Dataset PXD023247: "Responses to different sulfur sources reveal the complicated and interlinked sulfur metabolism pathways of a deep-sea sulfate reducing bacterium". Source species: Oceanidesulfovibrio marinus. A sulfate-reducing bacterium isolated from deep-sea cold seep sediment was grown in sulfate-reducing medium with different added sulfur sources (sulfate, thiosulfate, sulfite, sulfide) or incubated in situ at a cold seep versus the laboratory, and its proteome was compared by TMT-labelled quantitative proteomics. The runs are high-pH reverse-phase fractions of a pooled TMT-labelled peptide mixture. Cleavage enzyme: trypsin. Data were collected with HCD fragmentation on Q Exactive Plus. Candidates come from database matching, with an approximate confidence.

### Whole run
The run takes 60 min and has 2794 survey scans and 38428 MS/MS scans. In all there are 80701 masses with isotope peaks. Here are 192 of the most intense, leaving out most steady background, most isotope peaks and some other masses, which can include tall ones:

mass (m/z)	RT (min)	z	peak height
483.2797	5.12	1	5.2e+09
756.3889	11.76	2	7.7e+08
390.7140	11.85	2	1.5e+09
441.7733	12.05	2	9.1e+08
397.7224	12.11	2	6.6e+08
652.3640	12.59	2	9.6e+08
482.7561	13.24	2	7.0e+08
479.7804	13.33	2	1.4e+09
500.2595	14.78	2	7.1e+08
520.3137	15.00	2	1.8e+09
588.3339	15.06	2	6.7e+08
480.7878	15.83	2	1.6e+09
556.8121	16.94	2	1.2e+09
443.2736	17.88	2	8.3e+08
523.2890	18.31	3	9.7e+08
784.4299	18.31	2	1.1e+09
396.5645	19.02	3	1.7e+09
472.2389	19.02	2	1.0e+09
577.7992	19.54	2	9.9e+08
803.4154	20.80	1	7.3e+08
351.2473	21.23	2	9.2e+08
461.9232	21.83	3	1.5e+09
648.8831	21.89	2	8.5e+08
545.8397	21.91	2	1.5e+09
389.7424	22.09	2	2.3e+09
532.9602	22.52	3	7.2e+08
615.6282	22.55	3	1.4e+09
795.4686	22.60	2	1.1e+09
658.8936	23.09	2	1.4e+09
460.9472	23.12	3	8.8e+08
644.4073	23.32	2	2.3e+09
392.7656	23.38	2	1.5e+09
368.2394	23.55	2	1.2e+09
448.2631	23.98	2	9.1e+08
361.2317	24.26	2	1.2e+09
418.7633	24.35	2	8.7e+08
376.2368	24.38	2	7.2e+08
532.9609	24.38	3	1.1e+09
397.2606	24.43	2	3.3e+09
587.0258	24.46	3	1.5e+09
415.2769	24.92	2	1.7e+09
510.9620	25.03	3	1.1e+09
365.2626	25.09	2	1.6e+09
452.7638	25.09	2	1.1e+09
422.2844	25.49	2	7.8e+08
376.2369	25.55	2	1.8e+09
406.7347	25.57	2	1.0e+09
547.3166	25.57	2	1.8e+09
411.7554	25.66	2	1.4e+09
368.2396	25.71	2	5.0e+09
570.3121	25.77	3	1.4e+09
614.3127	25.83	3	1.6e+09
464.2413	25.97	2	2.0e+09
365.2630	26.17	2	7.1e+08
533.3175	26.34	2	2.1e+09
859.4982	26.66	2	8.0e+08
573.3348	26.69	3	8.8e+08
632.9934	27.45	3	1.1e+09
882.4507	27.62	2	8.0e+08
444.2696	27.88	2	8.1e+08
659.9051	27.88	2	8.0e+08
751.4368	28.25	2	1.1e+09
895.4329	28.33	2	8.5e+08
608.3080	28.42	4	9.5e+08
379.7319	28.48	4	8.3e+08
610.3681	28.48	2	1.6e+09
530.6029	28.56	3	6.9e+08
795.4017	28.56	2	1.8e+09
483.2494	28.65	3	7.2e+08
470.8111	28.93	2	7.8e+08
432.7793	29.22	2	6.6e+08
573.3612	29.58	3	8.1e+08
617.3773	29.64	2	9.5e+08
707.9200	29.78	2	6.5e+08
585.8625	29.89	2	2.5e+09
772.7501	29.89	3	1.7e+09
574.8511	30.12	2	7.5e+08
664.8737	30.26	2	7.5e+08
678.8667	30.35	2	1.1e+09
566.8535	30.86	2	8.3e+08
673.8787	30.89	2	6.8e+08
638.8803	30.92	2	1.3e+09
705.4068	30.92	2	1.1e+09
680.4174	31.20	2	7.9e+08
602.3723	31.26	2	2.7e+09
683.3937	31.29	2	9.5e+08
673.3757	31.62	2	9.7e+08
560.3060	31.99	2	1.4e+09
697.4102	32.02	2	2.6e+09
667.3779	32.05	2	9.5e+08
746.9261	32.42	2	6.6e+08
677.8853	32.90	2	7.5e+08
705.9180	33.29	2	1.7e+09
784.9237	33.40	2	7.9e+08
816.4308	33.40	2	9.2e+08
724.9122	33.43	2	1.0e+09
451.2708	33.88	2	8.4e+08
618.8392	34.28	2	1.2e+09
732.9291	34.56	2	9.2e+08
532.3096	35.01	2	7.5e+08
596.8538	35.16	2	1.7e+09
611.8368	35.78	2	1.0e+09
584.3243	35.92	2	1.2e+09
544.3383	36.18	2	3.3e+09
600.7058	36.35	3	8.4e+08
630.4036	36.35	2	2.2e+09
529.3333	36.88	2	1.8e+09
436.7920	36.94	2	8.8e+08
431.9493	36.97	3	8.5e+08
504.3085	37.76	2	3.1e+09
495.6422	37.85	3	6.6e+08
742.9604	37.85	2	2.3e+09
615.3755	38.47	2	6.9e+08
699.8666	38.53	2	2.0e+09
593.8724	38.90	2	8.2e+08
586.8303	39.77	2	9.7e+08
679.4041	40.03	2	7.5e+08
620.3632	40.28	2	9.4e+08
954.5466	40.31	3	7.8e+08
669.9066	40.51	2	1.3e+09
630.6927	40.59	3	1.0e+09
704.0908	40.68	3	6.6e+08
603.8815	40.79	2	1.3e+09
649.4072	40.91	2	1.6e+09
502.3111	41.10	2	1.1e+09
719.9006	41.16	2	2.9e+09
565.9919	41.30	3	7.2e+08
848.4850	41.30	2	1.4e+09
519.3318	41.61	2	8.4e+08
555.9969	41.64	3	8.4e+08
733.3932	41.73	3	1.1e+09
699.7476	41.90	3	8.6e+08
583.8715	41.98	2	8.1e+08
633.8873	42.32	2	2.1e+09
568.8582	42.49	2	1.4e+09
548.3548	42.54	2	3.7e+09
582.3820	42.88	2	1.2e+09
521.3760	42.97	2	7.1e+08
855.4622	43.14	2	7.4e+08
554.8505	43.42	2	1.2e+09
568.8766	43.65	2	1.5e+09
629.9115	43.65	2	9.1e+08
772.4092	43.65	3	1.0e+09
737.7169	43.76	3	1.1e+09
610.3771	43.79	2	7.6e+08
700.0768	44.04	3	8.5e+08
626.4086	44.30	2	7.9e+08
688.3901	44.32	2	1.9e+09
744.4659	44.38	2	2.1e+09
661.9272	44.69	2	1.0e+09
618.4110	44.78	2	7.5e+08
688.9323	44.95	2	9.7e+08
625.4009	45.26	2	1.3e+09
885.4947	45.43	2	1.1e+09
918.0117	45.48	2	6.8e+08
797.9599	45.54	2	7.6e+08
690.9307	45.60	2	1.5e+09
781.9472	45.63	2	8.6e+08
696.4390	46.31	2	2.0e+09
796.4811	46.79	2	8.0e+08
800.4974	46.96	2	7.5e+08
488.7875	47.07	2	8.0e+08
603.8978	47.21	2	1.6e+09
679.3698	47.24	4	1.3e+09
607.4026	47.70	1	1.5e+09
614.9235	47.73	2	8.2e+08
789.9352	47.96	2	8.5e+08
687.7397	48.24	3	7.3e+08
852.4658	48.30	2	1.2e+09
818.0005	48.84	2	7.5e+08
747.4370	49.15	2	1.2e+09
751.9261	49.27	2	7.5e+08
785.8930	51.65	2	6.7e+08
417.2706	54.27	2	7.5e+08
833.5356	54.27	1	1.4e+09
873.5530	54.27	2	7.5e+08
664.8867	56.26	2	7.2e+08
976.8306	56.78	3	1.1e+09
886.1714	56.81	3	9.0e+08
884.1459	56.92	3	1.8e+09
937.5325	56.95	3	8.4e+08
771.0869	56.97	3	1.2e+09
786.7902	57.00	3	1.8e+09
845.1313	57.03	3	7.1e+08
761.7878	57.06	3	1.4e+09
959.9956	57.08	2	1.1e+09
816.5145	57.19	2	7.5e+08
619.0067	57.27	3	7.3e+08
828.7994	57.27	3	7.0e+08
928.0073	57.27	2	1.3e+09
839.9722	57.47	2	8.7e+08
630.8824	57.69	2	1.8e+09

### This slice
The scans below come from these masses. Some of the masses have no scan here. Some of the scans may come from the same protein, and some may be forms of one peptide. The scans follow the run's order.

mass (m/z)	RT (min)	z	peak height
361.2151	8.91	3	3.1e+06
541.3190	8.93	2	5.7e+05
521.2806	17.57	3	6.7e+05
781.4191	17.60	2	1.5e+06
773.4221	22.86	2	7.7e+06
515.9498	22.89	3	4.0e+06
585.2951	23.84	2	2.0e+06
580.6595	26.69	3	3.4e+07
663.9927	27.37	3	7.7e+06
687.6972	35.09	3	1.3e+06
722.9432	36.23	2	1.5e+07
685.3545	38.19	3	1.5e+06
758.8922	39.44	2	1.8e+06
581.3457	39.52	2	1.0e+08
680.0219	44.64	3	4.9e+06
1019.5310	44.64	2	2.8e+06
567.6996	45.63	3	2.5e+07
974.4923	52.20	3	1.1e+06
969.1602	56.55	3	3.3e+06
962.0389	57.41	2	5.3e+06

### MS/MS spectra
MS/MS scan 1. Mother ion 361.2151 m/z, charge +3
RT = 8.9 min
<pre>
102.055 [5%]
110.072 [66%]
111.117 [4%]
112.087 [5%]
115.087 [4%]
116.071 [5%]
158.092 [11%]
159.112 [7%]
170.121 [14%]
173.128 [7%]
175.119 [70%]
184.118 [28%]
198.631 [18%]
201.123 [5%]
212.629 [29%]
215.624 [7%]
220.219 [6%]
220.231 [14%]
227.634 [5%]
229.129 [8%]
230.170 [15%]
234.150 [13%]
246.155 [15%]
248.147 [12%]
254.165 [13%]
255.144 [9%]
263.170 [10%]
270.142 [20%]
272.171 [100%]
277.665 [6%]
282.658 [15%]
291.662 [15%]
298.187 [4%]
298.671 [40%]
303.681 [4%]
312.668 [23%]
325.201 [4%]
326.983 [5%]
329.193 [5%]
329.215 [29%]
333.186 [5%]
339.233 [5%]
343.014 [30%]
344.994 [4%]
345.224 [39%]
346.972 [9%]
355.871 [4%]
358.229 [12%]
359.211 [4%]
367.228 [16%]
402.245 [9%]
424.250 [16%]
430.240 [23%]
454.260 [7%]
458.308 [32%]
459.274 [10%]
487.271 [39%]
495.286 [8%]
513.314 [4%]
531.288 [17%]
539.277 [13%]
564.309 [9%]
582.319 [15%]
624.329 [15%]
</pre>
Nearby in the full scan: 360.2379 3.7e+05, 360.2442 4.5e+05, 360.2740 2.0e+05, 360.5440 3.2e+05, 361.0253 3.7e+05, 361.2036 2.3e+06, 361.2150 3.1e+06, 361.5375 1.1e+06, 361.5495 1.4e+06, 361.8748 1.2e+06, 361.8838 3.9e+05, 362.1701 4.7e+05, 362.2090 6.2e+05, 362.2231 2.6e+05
Peaks accounted for: y1 (175.12), y2 (246.16), y3 (345.22), y4 (458.31), y5^2 (298.19), b1 (358.23), b2 (487.27), b3 (624.33), b3^2 (312.67), b6^2 (454.26), y1-NH3 (158.09), y2-NH3 (229.13), a2 (459.27), imm. E (102.06), imm. H (110.07), imm. R-NH3 (112.09), cleaved tag (230.17)
Possible identities:
* (+229.16)-QEHLVAR: 99%
Protein: tRNA uridine 5-carboxymethylaminomethyl modification enzyme MnmG (mnmG, A0ABX6NBS9)

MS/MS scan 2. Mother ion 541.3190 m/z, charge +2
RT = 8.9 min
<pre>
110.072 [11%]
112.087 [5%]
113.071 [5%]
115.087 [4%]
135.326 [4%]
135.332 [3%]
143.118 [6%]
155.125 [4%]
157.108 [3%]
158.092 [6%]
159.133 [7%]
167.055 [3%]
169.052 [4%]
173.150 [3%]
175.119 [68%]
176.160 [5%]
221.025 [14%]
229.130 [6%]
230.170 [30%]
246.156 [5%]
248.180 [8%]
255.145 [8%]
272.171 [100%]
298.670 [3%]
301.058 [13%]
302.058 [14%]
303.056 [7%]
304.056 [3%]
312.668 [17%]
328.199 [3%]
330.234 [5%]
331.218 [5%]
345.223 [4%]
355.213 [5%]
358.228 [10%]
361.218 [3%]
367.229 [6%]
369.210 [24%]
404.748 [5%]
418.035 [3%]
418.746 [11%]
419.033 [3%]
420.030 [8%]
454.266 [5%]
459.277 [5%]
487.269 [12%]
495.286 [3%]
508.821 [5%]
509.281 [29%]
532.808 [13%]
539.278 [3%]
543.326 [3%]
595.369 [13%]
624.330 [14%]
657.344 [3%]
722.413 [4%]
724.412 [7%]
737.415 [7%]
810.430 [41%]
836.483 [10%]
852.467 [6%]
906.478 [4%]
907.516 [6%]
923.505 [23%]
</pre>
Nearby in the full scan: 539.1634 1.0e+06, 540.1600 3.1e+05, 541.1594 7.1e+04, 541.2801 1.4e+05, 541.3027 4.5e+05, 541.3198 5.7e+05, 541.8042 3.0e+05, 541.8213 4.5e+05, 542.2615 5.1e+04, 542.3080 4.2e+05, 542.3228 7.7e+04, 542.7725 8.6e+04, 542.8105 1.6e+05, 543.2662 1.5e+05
The same neutral mass as scan 1, in a different charge state and at about the same time. Shared peaks include scan 1's b1, b2, b3, b6^2, y1, y2 and y3.
Peaks accounted for: y1 (175.12), y2 (246.16), y3 (345.22), y5 (595.37), y6 (724.41), b1 (358.23), b2 (487.27), b3 (624.33), b4 (737.42), b4^2 (369.21), b5 (836.48), b5^2 (418.75), b6 (907.52), b6^2 (454.27), y1-H2O (157.11), y1-NH3 (158.09), y2-NH3 (229.13), y3-NH3 (328.20), a1 (330.23), a2 (459.28), precursor-NH3^2 (532.81), imm. H (110.07), imm. R-NH3 (112.09), cleaved tag (230.17)
Possible identities:
* (+229.16)-QEHLVAR: 99%
Protein: tRNA uridine 5-carboxymethylaminomethyl modification enzyme MnmG (mnmG, A0ABX6NBS9)

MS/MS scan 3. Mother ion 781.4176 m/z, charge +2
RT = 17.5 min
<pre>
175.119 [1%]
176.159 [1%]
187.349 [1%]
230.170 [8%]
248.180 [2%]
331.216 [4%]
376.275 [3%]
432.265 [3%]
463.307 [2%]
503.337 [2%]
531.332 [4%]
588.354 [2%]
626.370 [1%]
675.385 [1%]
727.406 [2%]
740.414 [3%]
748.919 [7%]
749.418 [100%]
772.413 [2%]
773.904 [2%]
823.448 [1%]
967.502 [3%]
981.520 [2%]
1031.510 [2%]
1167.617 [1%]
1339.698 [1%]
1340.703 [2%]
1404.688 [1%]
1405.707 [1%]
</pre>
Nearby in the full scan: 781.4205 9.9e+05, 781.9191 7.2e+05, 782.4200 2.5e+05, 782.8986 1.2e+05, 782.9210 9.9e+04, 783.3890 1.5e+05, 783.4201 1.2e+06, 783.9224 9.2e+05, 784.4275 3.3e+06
Peaks accounted for: y1 (376.28), y2 (463.31), y3 (626.37), b1 (331.22), b2 (432.27), b3 (531.33), b4 (588.35), b5 (675.39), y6-CH4SO (823.45), y8-CH4SO (967.50), y10-CH4SO (1167.62), a3 (503.34), precursor-CH4SO^2 (749.42), precursor-H2O^2 (772.41), cleaved tag (230.17)
Possible identities:
* (+229.16)-TTVGSGGM(+15.99)YSK(+229.16): 99%
Protein: Glutamate 5-kinase (proB, A0A6P1ZGX7)

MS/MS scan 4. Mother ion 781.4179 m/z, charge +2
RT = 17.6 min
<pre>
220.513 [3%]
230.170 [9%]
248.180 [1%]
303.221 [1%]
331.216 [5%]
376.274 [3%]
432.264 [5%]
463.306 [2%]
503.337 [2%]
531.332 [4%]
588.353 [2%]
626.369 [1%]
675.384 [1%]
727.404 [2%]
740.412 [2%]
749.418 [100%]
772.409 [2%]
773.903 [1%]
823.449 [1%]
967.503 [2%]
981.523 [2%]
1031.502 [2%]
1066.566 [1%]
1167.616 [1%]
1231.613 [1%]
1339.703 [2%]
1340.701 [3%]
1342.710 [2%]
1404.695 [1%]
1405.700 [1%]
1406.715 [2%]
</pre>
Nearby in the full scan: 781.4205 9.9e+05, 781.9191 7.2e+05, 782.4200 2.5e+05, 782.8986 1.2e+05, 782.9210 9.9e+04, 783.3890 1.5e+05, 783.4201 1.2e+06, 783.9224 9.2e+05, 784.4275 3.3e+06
Same precursor as scan 3 and at about the same time. Recurring here: that scan's b1, b2, b3, b4, b5, y1, y2 and y3.
Peaks accounted for: y1 (376.27), y2 (463.31), y3 (626.37), y8 (1031.50), y10 (1231.61), b1 (331.22), b2 (432.26), b3 (531.33), b4 (588.35), b5 (675.38), y6-CH4SO (823.45), y8-CH4SO (967.50), y9-CH4SO (1066.57), y10-CH4SO (1167.62), a1 (303.22), a3 (503.34), precursor-CH4SO^2 (749.42), precursor-H2O^2 (772.41), cleaved tag (230.17)
Possible identities:
* (+229.16)-TTVGSGGM(+15.99)YSK(+229.16): 99%
Protein: Glutamate 5-kinase (proB, A0A6P1ZGX7)

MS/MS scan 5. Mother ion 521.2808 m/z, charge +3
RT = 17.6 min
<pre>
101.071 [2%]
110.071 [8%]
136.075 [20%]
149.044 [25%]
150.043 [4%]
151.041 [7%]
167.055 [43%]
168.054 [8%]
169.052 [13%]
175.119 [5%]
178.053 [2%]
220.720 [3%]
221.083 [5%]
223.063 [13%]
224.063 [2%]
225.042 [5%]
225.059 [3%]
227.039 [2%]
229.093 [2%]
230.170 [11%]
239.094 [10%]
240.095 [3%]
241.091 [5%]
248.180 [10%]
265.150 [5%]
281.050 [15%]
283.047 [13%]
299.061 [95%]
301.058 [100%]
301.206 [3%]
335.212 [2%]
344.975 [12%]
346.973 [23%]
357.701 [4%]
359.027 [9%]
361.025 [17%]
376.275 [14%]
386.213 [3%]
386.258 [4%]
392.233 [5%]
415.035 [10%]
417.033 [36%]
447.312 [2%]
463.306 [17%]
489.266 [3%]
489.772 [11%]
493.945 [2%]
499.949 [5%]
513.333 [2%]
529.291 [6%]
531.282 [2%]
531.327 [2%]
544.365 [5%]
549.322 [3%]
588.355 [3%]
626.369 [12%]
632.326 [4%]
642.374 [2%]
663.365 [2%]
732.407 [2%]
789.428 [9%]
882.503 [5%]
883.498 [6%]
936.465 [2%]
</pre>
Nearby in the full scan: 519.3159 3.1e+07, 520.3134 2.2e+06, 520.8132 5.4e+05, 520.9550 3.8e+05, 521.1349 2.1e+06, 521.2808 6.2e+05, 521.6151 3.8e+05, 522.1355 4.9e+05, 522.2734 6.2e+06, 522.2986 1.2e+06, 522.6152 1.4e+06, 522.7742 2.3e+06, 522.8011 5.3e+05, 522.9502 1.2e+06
The same neutral mass as scan 3, at another charge and at about the same time. Recurring here: scan 3's b3, b4, y1, y2 and y3.
Peaks accounted for: y1 (376.28), y2 (463.31), y3 (626.37), b3 (531.33), b4 (588.36), b6 (732.41), b7 (789.43), b8 (936.47), precursor-CH4SO^3 (499.95), imm. Y (136.08), cleaved tag (230.17)
Possible identities:
* (+229.16)-TTVGSGGM(+15.99)YSK(+229.16): 90%
Protein: Glutamate 5-kinase (proB, A0A6P1ZGX7)

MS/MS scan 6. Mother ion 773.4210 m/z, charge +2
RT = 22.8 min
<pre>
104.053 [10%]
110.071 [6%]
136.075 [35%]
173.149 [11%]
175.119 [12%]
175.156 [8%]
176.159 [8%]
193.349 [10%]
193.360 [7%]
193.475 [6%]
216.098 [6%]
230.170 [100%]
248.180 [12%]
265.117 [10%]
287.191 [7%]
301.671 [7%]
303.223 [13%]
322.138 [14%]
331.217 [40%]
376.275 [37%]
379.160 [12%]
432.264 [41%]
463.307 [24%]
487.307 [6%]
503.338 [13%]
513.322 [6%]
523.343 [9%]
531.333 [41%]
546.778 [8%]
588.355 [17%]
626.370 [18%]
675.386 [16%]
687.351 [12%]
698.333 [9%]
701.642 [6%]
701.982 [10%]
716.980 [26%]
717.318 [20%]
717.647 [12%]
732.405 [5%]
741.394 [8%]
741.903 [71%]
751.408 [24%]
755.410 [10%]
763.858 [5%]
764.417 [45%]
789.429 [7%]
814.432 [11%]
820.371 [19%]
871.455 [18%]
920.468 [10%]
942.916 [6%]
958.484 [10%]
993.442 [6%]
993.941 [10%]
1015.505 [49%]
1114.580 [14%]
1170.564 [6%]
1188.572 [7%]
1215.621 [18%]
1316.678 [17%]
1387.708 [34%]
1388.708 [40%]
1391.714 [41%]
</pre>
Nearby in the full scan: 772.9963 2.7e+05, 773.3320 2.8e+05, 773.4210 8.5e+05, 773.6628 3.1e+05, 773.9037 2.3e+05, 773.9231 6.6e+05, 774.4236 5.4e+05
Relative to scan 5, the neutral mass is about 15.99 Da lighter. Recurring here: scan 5's b3, b4, b6, b7, y1, y2 and y3. Shifted by that mass: scan 5's b8 to 920.47.
Peaks accounted for: y1 (376.28), y2 (463.31), y3 (626.37), y5 (814.43), y6 (871.46), y7 (958.48), y8 (1015.51), y9 (1114.58), y10 (1215.62), b1 (331.22), b2 (432.26), b3 (531.33), b4 (588.36), b5 (675.39), b6 (732.41), b7 (789.43), b8 (920.47), b10 (1170.56), b3-H2O (513.32), a1 (303.22), a3 (503.34), precursor-H2O^2 (764.42), imm. M (104.05), imm. Y (136.08), cleaved tag (230.17)
Possible identities:
* (+229.16)-TTVGSGGMYSK(+229.16): 99%
Protein: Glutamate 5-kinase (proB, A0A6P1ZGX7)

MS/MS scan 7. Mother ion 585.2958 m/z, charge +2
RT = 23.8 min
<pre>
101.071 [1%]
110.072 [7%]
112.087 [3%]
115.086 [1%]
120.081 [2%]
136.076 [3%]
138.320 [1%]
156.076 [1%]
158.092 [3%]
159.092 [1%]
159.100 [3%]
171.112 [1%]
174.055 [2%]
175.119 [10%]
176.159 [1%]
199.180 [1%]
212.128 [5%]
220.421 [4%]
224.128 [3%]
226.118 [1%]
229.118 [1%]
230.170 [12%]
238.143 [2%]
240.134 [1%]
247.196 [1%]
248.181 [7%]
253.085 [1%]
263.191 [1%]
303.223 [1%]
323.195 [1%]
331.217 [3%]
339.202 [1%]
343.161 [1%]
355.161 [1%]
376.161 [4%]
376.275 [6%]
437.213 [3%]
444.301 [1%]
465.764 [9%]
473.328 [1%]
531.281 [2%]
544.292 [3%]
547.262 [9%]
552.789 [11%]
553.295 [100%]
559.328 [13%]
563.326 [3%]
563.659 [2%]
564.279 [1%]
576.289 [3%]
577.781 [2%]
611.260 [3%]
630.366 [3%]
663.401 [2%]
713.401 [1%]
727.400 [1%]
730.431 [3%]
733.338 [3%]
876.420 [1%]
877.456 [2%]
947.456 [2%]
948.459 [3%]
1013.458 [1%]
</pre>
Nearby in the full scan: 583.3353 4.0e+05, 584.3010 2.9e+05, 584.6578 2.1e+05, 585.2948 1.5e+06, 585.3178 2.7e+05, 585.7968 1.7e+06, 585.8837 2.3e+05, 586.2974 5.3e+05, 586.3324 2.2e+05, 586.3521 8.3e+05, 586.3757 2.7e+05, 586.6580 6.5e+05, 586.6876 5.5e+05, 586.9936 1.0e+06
Peaks accounted for: y1 (175.12), y4 (611.26), b1 (331.22), b2 (444.30), b3 (559.33), b4 (630.37), y1-NH3 (158.09), y2-NH3 (376.16), y4-CH4SO (547.26), b5-CH4SO (713.40), a1 (303.22), precursor-CH4SO^2 (553.30), precursor-H2O^2 (576.29), imm. R-NH3 (112.09), imm. W (159.09), cleaved tag (230.17)
Possible identities:
* (+229.16)-TLDAM(+15.99)W(+31.99)R: 90%
Protein: Oligoendopeptidase F (E8L03_06265, A0ABX6ND75)

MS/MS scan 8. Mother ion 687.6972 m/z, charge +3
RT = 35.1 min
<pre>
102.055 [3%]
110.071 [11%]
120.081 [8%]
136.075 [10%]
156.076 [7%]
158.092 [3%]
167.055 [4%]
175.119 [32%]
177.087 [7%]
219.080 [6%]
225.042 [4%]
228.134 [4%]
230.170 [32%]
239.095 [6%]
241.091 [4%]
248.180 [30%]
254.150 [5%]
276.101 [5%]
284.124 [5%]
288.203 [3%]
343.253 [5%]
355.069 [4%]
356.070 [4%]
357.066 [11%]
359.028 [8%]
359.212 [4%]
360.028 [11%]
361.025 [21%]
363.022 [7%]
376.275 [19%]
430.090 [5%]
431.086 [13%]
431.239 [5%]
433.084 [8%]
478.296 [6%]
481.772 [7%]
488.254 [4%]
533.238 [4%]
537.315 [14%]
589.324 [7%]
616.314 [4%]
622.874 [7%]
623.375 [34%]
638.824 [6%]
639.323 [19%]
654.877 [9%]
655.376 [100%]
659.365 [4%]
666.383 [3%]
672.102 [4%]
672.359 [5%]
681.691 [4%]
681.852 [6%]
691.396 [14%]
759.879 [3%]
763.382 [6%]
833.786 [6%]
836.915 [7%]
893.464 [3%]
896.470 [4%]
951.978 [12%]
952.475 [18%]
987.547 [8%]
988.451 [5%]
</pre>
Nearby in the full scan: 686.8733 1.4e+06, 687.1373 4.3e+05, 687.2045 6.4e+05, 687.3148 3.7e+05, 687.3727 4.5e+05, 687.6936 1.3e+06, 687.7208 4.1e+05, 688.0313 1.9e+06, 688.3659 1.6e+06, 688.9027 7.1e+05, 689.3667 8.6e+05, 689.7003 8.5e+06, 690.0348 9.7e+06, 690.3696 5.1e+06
Peaks accounted for: y1 (175.12), y7 (988.45), b1 (359.21), b2 (488.25), b5^2 (537.32), b7^2 (681.85), b8^2 (763.38), b9^2 (836.92), b10^2 (893.46), y1-NH3 (158.09), precursor-H2O^3 (681.69), imm. E (102.06), imm. F (120.08), imm. Y (136.08), cleaved tag (230.17)
Possible identities:
* (+229.16)-EELK(+229.16)DC(+57.02)EYFLTR: 99%
Protein: Oligoendopeptidase F (E8L03_06265, A0ABX6ND75)

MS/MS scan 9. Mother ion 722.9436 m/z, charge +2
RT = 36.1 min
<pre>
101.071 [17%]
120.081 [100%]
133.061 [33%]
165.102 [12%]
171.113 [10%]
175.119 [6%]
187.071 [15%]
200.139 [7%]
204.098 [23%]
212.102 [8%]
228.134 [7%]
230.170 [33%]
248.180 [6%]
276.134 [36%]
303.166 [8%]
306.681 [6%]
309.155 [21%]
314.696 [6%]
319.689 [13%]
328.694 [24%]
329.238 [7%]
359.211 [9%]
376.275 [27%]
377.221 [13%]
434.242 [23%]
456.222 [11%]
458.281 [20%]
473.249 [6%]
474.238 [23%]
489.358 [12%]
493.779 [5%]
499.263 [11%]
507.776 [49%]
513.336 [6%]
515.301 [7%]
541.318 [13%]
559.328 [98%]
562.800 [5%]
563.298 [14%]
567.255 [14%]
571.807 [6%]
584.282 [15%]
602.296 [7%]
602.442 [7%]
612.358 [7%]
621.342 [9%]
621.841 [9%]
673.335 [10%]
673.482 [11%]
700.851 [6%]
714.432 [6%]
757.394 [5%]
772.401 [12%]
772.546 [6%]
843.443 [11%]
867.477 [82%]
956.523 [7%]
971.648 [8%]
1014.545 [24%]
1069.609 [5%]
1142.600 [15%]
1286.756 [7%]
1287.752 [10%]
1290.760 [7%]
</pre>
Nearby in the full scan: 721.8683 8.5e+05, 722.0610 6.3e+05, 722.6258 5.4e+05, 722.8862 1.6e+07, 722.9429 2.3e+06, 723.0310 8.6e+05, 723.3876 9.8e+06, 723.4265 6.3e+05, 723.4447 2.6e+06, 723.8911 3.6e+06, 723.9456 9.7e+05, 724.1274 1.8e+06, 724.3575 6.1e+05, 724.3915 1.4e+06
Peaks accounted for: y1 (376.28), y2 (489.36), y3 (602.44), y4 (673.48), y5 (772.55), y7 (971.65), b1 (359.21), b2 (474.24), b3 (602.30), b4 (673.34), b5 (772.40), b6 (843.44), b7 (956.52), b8 (1069.61), b3-H2O (584.28), precursor-NH3^2 (714.43), imm. Q (101.07), cleaved tag (230.17)
Possible identities:
* (+229.16)-EDQAVAILK(+229.16): 99%
Protein: tRNA uridine 5-carboxymethylaminomethyl modification enzyme MnmG (mnmG, A0ABX6NBS9)

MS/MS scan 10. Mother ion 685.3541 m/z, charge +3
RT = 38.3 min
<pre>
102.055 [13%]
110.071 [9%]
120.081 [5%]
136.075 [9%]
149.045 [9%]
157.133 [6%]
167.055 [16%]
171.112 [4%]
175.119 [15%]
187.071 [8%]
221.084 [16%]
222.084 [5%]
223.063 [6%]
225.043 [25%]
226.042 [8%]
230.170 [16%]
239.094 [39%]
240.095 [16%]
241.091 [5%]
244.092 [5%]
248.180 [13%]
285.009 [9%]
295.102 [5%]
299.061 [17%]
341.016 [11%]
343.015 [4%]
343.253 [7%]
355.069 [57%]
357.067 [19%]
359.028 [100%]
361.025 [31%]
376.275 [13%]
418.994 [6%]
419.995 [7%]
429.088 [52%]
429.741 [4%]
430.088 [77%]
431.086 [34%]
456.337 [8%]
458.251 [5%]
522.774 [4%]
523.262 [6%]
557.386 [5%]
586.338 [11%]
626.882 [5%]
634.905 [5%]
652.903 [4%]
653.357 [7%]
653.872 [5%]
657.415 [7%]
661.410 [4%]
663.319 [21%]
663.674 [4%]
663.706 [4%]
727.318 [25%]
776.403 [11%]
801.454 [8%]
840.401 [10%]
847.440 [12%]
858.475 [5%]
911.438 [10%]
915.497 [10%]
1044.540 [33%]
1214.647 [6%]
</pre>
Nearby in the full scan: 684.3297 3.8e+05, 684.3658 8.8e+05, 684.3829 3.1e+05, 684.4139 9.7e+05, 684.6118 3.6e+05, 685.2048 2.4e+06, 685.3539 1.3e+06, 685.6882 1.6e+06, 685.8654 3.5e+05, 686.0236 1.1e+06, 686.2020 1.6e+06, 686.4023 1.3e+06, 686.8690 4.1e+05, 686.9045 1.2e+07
Peaks accounted for: y1 (175.12), y4 (523.26), y6 (727.32), y7 (840.40), y8 (911.44), b1 (343.25), b2 (456.34), b3 (557.39), b5 (801.45), b6 (858.48), b7 (915.50), b8 (1044.54), b10 (1214.65), y6-CH4SO (663.32), y7-CH4SO (776.40), y8-CH4SO (847.44), imm. E (102.06), imm. Y (136.08), cleaved tag (230.17)
Possible identities:
* (+229.16)-ILTEDGGEVAIGM(+15.99)ANYR: 99%
Protein: Glutamate 5-kinase (proB, A0A6P1ZGX7)

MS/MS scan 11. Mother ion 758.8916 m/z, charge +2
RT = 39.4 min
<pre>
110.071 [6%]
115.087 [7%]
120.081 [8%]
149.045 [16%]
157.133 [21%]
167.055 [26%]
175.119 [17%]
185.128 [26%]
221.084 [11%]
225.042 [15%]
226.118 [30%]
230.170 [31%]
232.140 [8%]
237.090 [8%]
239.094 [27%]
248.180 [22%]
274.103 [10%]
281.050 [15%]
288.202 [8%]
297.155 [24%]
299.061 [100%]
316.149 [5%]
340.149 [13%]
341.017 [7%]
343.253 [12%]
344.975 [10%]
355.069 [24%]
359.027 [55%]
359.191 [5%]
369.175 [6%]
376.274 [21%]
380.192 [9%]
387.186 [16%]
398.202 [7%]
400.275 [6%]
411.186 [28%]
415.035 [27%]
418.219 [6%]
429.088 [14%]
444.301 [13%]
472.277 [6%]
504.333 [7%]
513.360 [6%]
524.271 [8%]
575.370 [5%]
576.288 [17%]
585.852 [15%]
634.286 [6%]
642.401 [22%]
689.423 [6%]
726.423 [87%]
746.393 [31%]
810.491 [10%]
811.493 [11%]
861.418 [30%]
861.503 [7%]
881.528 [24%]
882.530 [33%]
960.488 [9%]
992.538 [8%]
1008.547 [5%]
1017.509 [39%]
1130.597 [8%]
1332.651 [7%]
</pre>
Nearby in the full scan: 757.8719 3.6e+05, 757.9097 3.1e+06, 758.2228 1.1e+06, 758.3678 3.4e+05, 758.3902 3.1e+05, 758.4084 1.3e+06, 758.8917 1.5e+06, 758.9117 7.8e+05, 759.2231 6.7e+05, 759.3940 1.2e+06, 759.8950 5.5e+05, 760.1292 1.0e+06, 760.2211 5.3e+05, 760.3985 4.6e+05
Peaks accounted for: y1 (175.12), y2 (232.14), y3 (418.22), y5 (576.29), y7 (746.39), y8 (861.42), y9 (960.49), y10 (1017.51), y11 (1130.60), y13 (1332.65), b2 (185.13), b4 (387.19), b4-H2O (369.18), a2 (157.13), a4 (359.19), int ASD (274.10), int SDL (316.15)
Possible identities:
* LASDLGVDGISAWGR: 99%
Protein: Oligoendopeptidase F (E8L03_06265, A0ABX6ND75)

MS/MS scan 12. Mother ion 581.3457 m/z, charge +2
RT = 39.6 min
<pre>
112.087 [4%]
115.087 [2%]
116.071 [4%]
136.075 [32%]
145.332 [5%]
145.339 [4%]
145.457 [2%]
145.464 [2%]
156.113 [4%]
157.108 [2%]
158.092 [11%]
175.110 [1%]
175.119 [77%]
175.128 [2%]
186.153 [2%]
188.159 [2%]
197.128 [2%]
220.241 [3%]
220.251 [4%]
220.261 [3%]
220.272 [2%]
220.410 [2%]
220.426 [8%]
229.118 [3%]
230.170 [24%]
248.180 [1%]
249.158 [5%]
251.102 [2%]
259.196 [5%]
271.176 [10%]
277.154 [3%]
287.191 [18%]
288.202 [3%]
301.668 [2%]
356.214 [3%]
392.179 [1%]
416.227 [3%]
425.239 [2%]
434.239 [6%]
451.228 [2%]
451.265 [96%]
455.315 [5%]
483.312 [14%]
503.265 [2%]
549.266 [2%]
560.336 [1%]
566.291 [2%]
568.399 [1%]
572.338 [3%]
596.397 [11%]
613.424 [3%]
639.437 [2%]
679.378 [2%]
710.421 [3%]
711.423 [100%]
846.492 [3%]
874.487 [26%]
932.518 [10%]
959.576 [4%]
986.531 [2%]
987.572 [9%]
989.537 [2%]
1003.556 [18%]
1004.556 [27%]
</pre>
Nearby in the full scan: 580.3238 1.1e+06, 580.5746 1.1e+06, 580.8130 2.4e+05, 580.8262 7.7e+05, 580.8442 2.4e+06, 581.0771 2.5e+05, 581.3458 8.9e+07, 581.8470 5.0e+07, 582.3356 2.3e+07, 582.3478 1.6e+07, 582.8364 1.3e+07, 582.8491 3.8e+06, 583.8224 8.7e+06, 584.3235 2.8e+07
Peaks accounted for: y1 (175.12), y2 (288.20), y3 (451.27), y4 (566.29), y5 (679.38), b1 (287.19), b3 (483.31), b4 (596.40), b5 (711.42), b6 (874.49), b7 (987.57), y1-H2O (157.11), y1-NH3 (158.09), y2-NH3 (271.18), y3-NH3 (434.24), y4-NH3 (549.27), a1 (259.20), a3 (455.32), a4 (568.40), a6 (846.49), a7 (959.58), precursor-H2O^2 (572.34), int PV (197.13), int LD (229.12), int YL-CO (249.16), int YL (277.15), int LDY (392.18), int PVLD (425.24), imm. R-NH3 (112.09), imm. Y (136.08), cleaved tag (230.17)
Possible identities:
* (+229.16)-GPVLDYLR: 95%
Protein: Oligoendopeptidase F (E8L03_06265, A0ABX6ND75)

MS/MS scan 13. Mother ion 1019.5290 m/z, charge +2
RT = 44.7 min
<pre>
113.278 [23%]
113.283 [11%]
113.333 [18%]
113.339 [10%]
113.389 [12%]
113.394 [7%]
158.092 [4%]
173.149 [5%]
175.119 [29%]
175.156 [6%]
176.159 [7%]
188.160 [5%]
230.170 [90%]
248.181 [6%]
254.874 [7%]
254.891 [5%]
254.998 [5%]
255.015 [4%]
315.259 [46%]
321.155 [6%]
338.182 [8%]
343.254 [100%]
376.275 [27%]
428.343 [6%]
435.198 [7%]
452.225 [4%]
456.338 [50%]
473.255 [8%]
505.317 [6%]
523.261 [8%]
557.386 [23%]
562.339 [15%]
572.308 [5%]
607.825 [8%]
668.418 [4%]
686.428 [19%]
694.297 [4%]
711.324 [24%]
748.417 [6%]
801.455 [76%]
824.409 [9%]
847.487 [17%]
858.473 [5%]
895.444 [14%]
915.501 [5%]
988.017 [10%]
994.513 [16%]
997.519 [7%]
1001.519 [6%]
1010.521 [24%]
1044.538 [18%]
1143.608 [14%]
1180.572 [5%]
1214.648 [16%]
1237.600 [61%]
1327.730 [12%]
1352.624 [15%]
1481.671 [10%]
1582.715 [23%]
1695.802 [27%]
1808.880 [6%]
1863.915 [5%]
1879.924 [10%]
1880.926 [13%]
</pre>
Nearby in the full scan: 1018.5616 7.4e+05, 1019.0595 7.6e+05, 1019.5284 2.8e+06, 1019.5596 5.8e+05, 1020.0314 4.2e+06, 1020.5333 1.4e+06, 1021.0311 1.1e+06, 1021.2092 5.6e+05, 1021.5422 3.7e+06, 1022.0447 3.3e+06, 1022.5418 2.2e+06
Relative to scan 10, the neutral mass is about 16.00 Da lighter. Shared peaks include that scan's b3, b5, b6, b7, b8, b10, y1 and y4. Moved by the same mass: that scan's y6 to 711.32, y7 to 824.41, y8 to 895.44.
Peaks accounted for: y1 (175.12), y2 (338.18), y3 (452.23), y4 (523.26), y6 (711.32), y7 (824.41), y8 (895.44), y9 (994.51), y11 (1180.57), y12 (1237.60), y13 (1352.62), y14 (1481.67), y15 (1582.72), y16 (1695.80), b1 (343.25), b2 (456.34), b3 (557.39), b4 (686.43), b5 (801.46), b6 (858.47), b7 (915.50), b8 (1044.54), b9 (1143.61), b10 (1214.65), b11 (1327.73), y1-NH3 (158.09), y2-NH3 (321.16), y3-NH3 (435.20), y6-NH3 (694.30), b4-H2O (668.42), a1 (315.26), a2 (428.34), precursor-H2O^2 (1010.52), cleaved tag (230.17)
Possible identities:
* (+229.16)-ILTEDGGEVAIGMANYR: 99%
Protein: Glutamate 5-kinase (proB, A0A6P1ZGX7)

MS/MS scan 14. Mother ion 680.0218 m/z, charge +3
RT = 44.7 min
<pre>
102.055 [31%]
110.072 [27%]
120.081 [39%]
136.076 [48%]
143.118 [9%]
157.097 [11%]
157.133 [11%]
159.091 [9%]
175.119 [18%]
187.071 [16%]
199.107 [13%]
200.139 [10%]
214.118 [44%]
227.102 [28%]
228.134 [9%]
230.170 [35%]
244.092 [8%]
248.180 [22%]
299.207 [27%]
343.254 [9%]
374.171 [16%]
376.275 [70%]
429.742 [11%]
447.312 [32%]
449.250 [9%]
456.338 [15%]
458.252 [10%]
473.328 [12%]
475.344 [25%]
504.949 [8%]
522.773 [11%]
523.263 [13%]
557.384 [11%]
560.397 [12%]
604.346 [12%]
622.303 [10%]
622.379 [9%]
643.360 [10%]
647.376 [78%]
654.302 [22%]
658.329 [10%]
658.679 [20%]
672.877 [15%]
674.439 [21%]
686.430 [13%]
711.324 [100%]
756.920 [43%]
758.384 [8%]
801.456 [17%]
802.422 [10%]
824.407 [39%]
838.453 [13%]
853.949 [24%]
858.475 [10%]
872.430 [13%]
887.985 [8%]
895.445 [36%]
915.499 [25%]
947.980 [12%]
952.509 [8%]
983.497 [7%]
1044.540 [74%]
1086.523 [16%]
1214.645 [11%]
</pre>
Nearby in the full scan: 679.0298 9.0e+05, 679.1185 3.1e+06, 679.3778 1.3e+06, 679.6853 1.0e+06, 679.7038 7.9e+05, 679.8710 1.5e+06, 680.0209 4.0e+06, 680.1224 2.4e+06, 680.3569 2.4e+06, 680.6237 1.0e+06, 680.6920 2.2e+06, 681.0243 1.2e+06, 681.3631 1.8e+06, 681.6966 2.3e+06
Same neutral mass as scan 13, in a different charge state and at about the same time. Shared peaks include that scan's b7, b8, b10, y1, y4, y6, y7 and y8.
Peaks accounted for: y1 (175.12), y4 (523.26), y5 (654.30), y6 (711.32), y7 (824.41), y8 (895.45), b1 (343.25), b2 (456.34), b3 (557.38), b4 (686.43), b5 (801.46), b6 (858.48), b7 (915.50), b8 (1044.54), b10 (1214.65), int GGE (244.09), imm. E (102.06), imm. Y (136.08), cleaved tag (230.17)
Possible identities:
* (+229.16)-ILTEDGGEVAIGMANYR: 99%
Protein: Glutamate 5-kinase (proB, A0A6P1ZGX7)

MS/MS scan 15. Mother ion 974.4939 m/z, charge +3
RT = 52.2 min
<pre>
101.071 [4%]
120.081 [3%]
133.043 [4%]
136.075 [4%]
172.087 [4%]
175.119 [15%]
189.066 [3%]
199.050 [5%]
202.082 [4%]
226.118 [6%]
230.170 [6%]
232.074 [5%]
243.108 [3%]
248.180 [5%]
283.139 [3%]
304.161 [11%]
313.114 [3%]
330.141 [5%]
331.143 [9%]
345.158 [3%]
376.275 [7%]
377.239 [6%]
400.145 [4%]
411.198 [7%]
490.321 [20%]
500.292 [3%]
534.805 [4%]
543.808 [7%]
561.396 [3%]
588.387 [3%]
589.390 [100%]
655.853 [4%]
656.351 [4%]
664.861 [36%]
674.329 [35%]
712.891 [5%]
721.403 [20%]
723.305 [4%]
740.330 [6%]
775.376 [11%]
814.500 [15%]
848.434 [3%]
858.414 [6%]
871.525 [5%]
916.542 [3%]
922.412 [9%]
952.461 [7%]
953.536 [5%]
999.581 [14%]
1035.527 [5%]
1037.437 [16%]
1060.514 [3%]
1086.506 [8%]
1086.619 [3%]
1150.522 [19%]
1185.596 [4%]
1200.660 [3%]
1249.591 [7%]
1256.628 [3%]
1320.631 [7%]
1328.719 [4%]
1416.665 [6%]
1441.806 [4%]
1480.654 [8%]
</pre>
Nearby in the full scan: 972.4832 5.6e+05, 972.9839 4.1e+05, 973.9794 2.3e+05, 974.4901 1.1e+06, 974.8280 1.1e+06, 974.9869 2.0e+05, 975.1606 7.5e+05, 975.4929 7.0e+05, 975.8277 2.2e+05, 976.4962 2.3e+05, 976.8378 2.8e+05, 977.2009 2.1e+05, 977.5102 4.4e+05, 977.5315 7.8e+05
Peaks accounted for: y1 (175.12), y2 (304.16), y5 (674.33), y6 (775.38), y7 (922.41), y8 (1037.44), y9 (1150.52), y10 (1249.59), y11 (1320.63), y12 (1480.65), b1 (377.24), b2 (490.32), b3 (589.39), b5 (814.50), b6 (871.53), b7 (999.58), b8 (1086.62), b9 (1200.66), b10 (1328.72), b11 (1441.81), y7-CH4SO (858.41), y10-CH4SO (1185.60), y11-CH4SO (1256.63), y12-CH4SO (1416.67), a3 (561.40), int SN (202.08), int PQ (226.12), int C(+57.02)A (232.07), int NQ (243.11), int PQG (283.14), int QSN (330.14), int C(+57.02)AV (331.14), int LC(+57.02)A (345.16), int PQGQ (411.20), imm. Q (101.07), imm. F (120.08), imm. C(cam) (133.04), cleaved tag (230.17)
Possible identities:
* (+229.16)-FIVPQGQSNQLC(+57.02)AVLDM(+15.99)TPC(+57.02)IER: 99%
Protein: DUF493 domain-containing protein (DQK91_13980, A0A6P1ZH77)

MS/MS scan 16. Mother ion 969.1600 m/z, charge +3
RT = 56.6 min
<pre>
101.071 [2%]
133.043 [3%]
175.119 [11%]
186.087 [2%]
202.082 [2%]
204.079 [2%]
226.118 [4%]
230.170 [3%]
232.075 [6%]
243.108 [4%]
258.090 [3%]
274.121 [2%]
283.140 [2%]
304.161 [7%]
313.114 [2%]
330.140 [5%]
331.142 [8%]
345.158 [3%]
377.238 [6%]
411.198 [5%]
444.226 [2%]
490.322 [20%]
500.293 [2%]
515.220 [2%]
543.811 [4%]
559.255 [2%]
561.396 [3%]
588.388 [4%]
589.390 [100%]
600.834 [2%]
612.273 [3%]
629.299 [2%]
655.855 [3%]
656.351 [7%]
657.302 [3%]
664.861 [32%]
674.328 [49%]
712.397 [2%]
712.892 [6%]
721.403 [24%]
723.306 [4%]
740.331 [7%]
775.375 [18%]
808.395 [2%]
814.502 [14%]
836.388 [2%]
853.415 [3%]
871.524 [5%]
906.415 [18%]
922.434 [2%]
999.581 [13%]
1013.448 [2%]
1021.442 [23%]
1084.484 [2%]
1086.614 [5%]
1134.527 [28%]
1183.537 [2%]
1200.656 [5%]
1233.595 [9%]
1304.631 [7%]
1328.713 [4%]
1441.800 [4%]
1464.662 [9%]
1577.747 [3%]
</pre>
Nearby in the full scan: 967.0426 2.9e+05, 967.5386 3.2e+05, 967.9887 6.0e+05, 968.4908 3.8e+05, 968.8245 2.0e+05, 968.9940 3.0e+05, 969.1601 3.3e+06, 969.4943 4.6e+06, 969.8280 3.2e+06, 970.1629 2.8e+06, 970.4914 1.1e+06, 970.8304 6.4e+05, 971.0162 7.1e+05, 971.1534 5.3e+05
Relative to scan 15, this peptide measures about 16.00 Da lighter. Shared peaks include scan 15's b8, b9, b10, b11, y1, y2, y5 and y6. Shifted by that mass: that scan's y7 to 906.42, y8 to 1021.44, y9 to 1134.53, y10 to 1233.60, y11 to 1304.63.
Peaks accounted for: y1 (175.12), y2 (304.16), y5 (674.33), y6 (775.38), y7 (906.42), y8 (1021.44), y9 (1134.53), y10 (1233.60), y11 (1304.63), y12 (1464.66), y13 (1577.75), b1 (377.24), b2 (490.32), b3 (589.39), b5 (814.50), b6 (871.52), b7 (999.58), b8 (1086.61), b9 (1200.66), b10 (1328.71), b11 (1441.80), y5-NH3 (657.30), a3 (561.40), int QG (186.09), int SN (202.08), int C(+57.02)A-CO (204.08), int PQ (226.12), int C(+57.02)A (232.08), int NQ (243.11), int PC(+57.02) (258.09), int LC(+57.02) (274.12), int PQG (283.14), int QSN (330.14), int C(+57.02)AV (331.14), int LC(+57.02)A (345.16), int PQGQ (411.20), int LC(+57.02)AV (444.23), int PQGQSN (612.27), imm. Q (101.07), imm. C(cam) (133.04), cleaved tag (230.17)
Possible identities:
* (+229.16)-FIVPQGQSNQLC(+57.02)AVLDMTPC(+57.02)IER: 99%
Protein: DUF493 domain-containing protein (DQK91_13980, A0A6P1ZH77)

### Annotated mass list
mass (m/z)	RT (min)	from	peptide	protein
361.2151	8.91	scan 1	(+229.16)-QEHLVAR	mnmG
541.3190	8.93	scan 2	(+229.16)-QEHLVAR	mnmG
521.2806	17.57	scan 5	(+229.16)-TTVGSGGM(+15.99)YSK(+229.16)	proB
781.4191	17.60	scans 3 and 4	(+229.16)-TTVGSGGM(+15.99)YSK(+229.16)	proB
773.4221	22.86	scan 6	(+229.16)-TTVGSGGMYSK(+229.16)	proB
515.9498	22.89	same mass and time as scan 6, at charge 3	(+229.16)-TTVGSGGMYSK(+229.16)	proB
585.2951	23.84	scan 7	(+229.16)-TLDAM(+15.99)W(+31.99)R	Oligoendopeptidase F (A0ABX6ND75)
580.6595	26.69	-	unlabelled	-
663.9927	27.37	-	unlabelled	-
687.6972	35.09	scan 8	(+229.16)-EELK(+229.16)DC(+57.02)EYFLTR	Oligoendopeptidase F (A0ABX6ND75)
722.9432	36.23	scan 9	(+229.16)-EDQAVAILK(+229.16)	mnmG
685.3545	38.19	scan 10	(+229.16)-ILTEDGGEVAIGM(+15.99)ANYR	proB
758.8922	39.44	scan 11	LASDLGVDGISAWGR	Oligoendopeptidase F (A0ABX6ND75)
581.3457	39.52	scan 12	(+229.16)-GPVLDYLR	Oligoendopeptidase F (A0ABX6ND75)
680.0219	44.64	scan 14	(+229.16)-ILTEDGGEVAIGMANYR	proB
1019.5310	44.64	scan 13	(+229.16)-ILTEDGGEVAIGMANYR	proB
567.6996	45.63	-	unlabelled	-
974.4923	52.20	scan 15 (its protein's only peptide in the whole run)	(+229.16)-FIVPQGQSNQLC(+57.02)AVLDM(+15.99)TPC(+57.02)IER	DUF493 domain-containing protein (A0A6P1ZH77) (rests on one peptide)
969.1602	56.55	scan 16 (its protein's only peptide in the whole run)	(+229.16)-FIVPQGQSNQLC(+57.02)AVLDMTPC(+57.02)IER	DUF493 domain-containing protein (A0A6P1ZH77) (rests on one peptide)
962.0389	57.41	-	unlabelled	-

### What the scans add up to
- Scans 1, 2 and 9: 2 peptides of tRNA uridine 5-carboxymethylaminomethyl modification enzyme MnmG (mnmG, A0ABX6NBS9). These scans cover residues 124-132 and 558-564 of its 634 residues.
- Scans 3, 4, 5, 6, 10, 13 and 14: 2 peptides of Glutamate 5-kinase (proB, A0A6P1ZGX7). These scans cover residues 222-232 and 331-347 of its 395 residues.
- Scans 7, 8, 11 and 12: 4 peptides of Oligoendopeptidase F (E8L03_06265, A0ABX6ND75). These scans cover residues 127-138, 154-168, 263-269 and 276-283 of its 599 residues.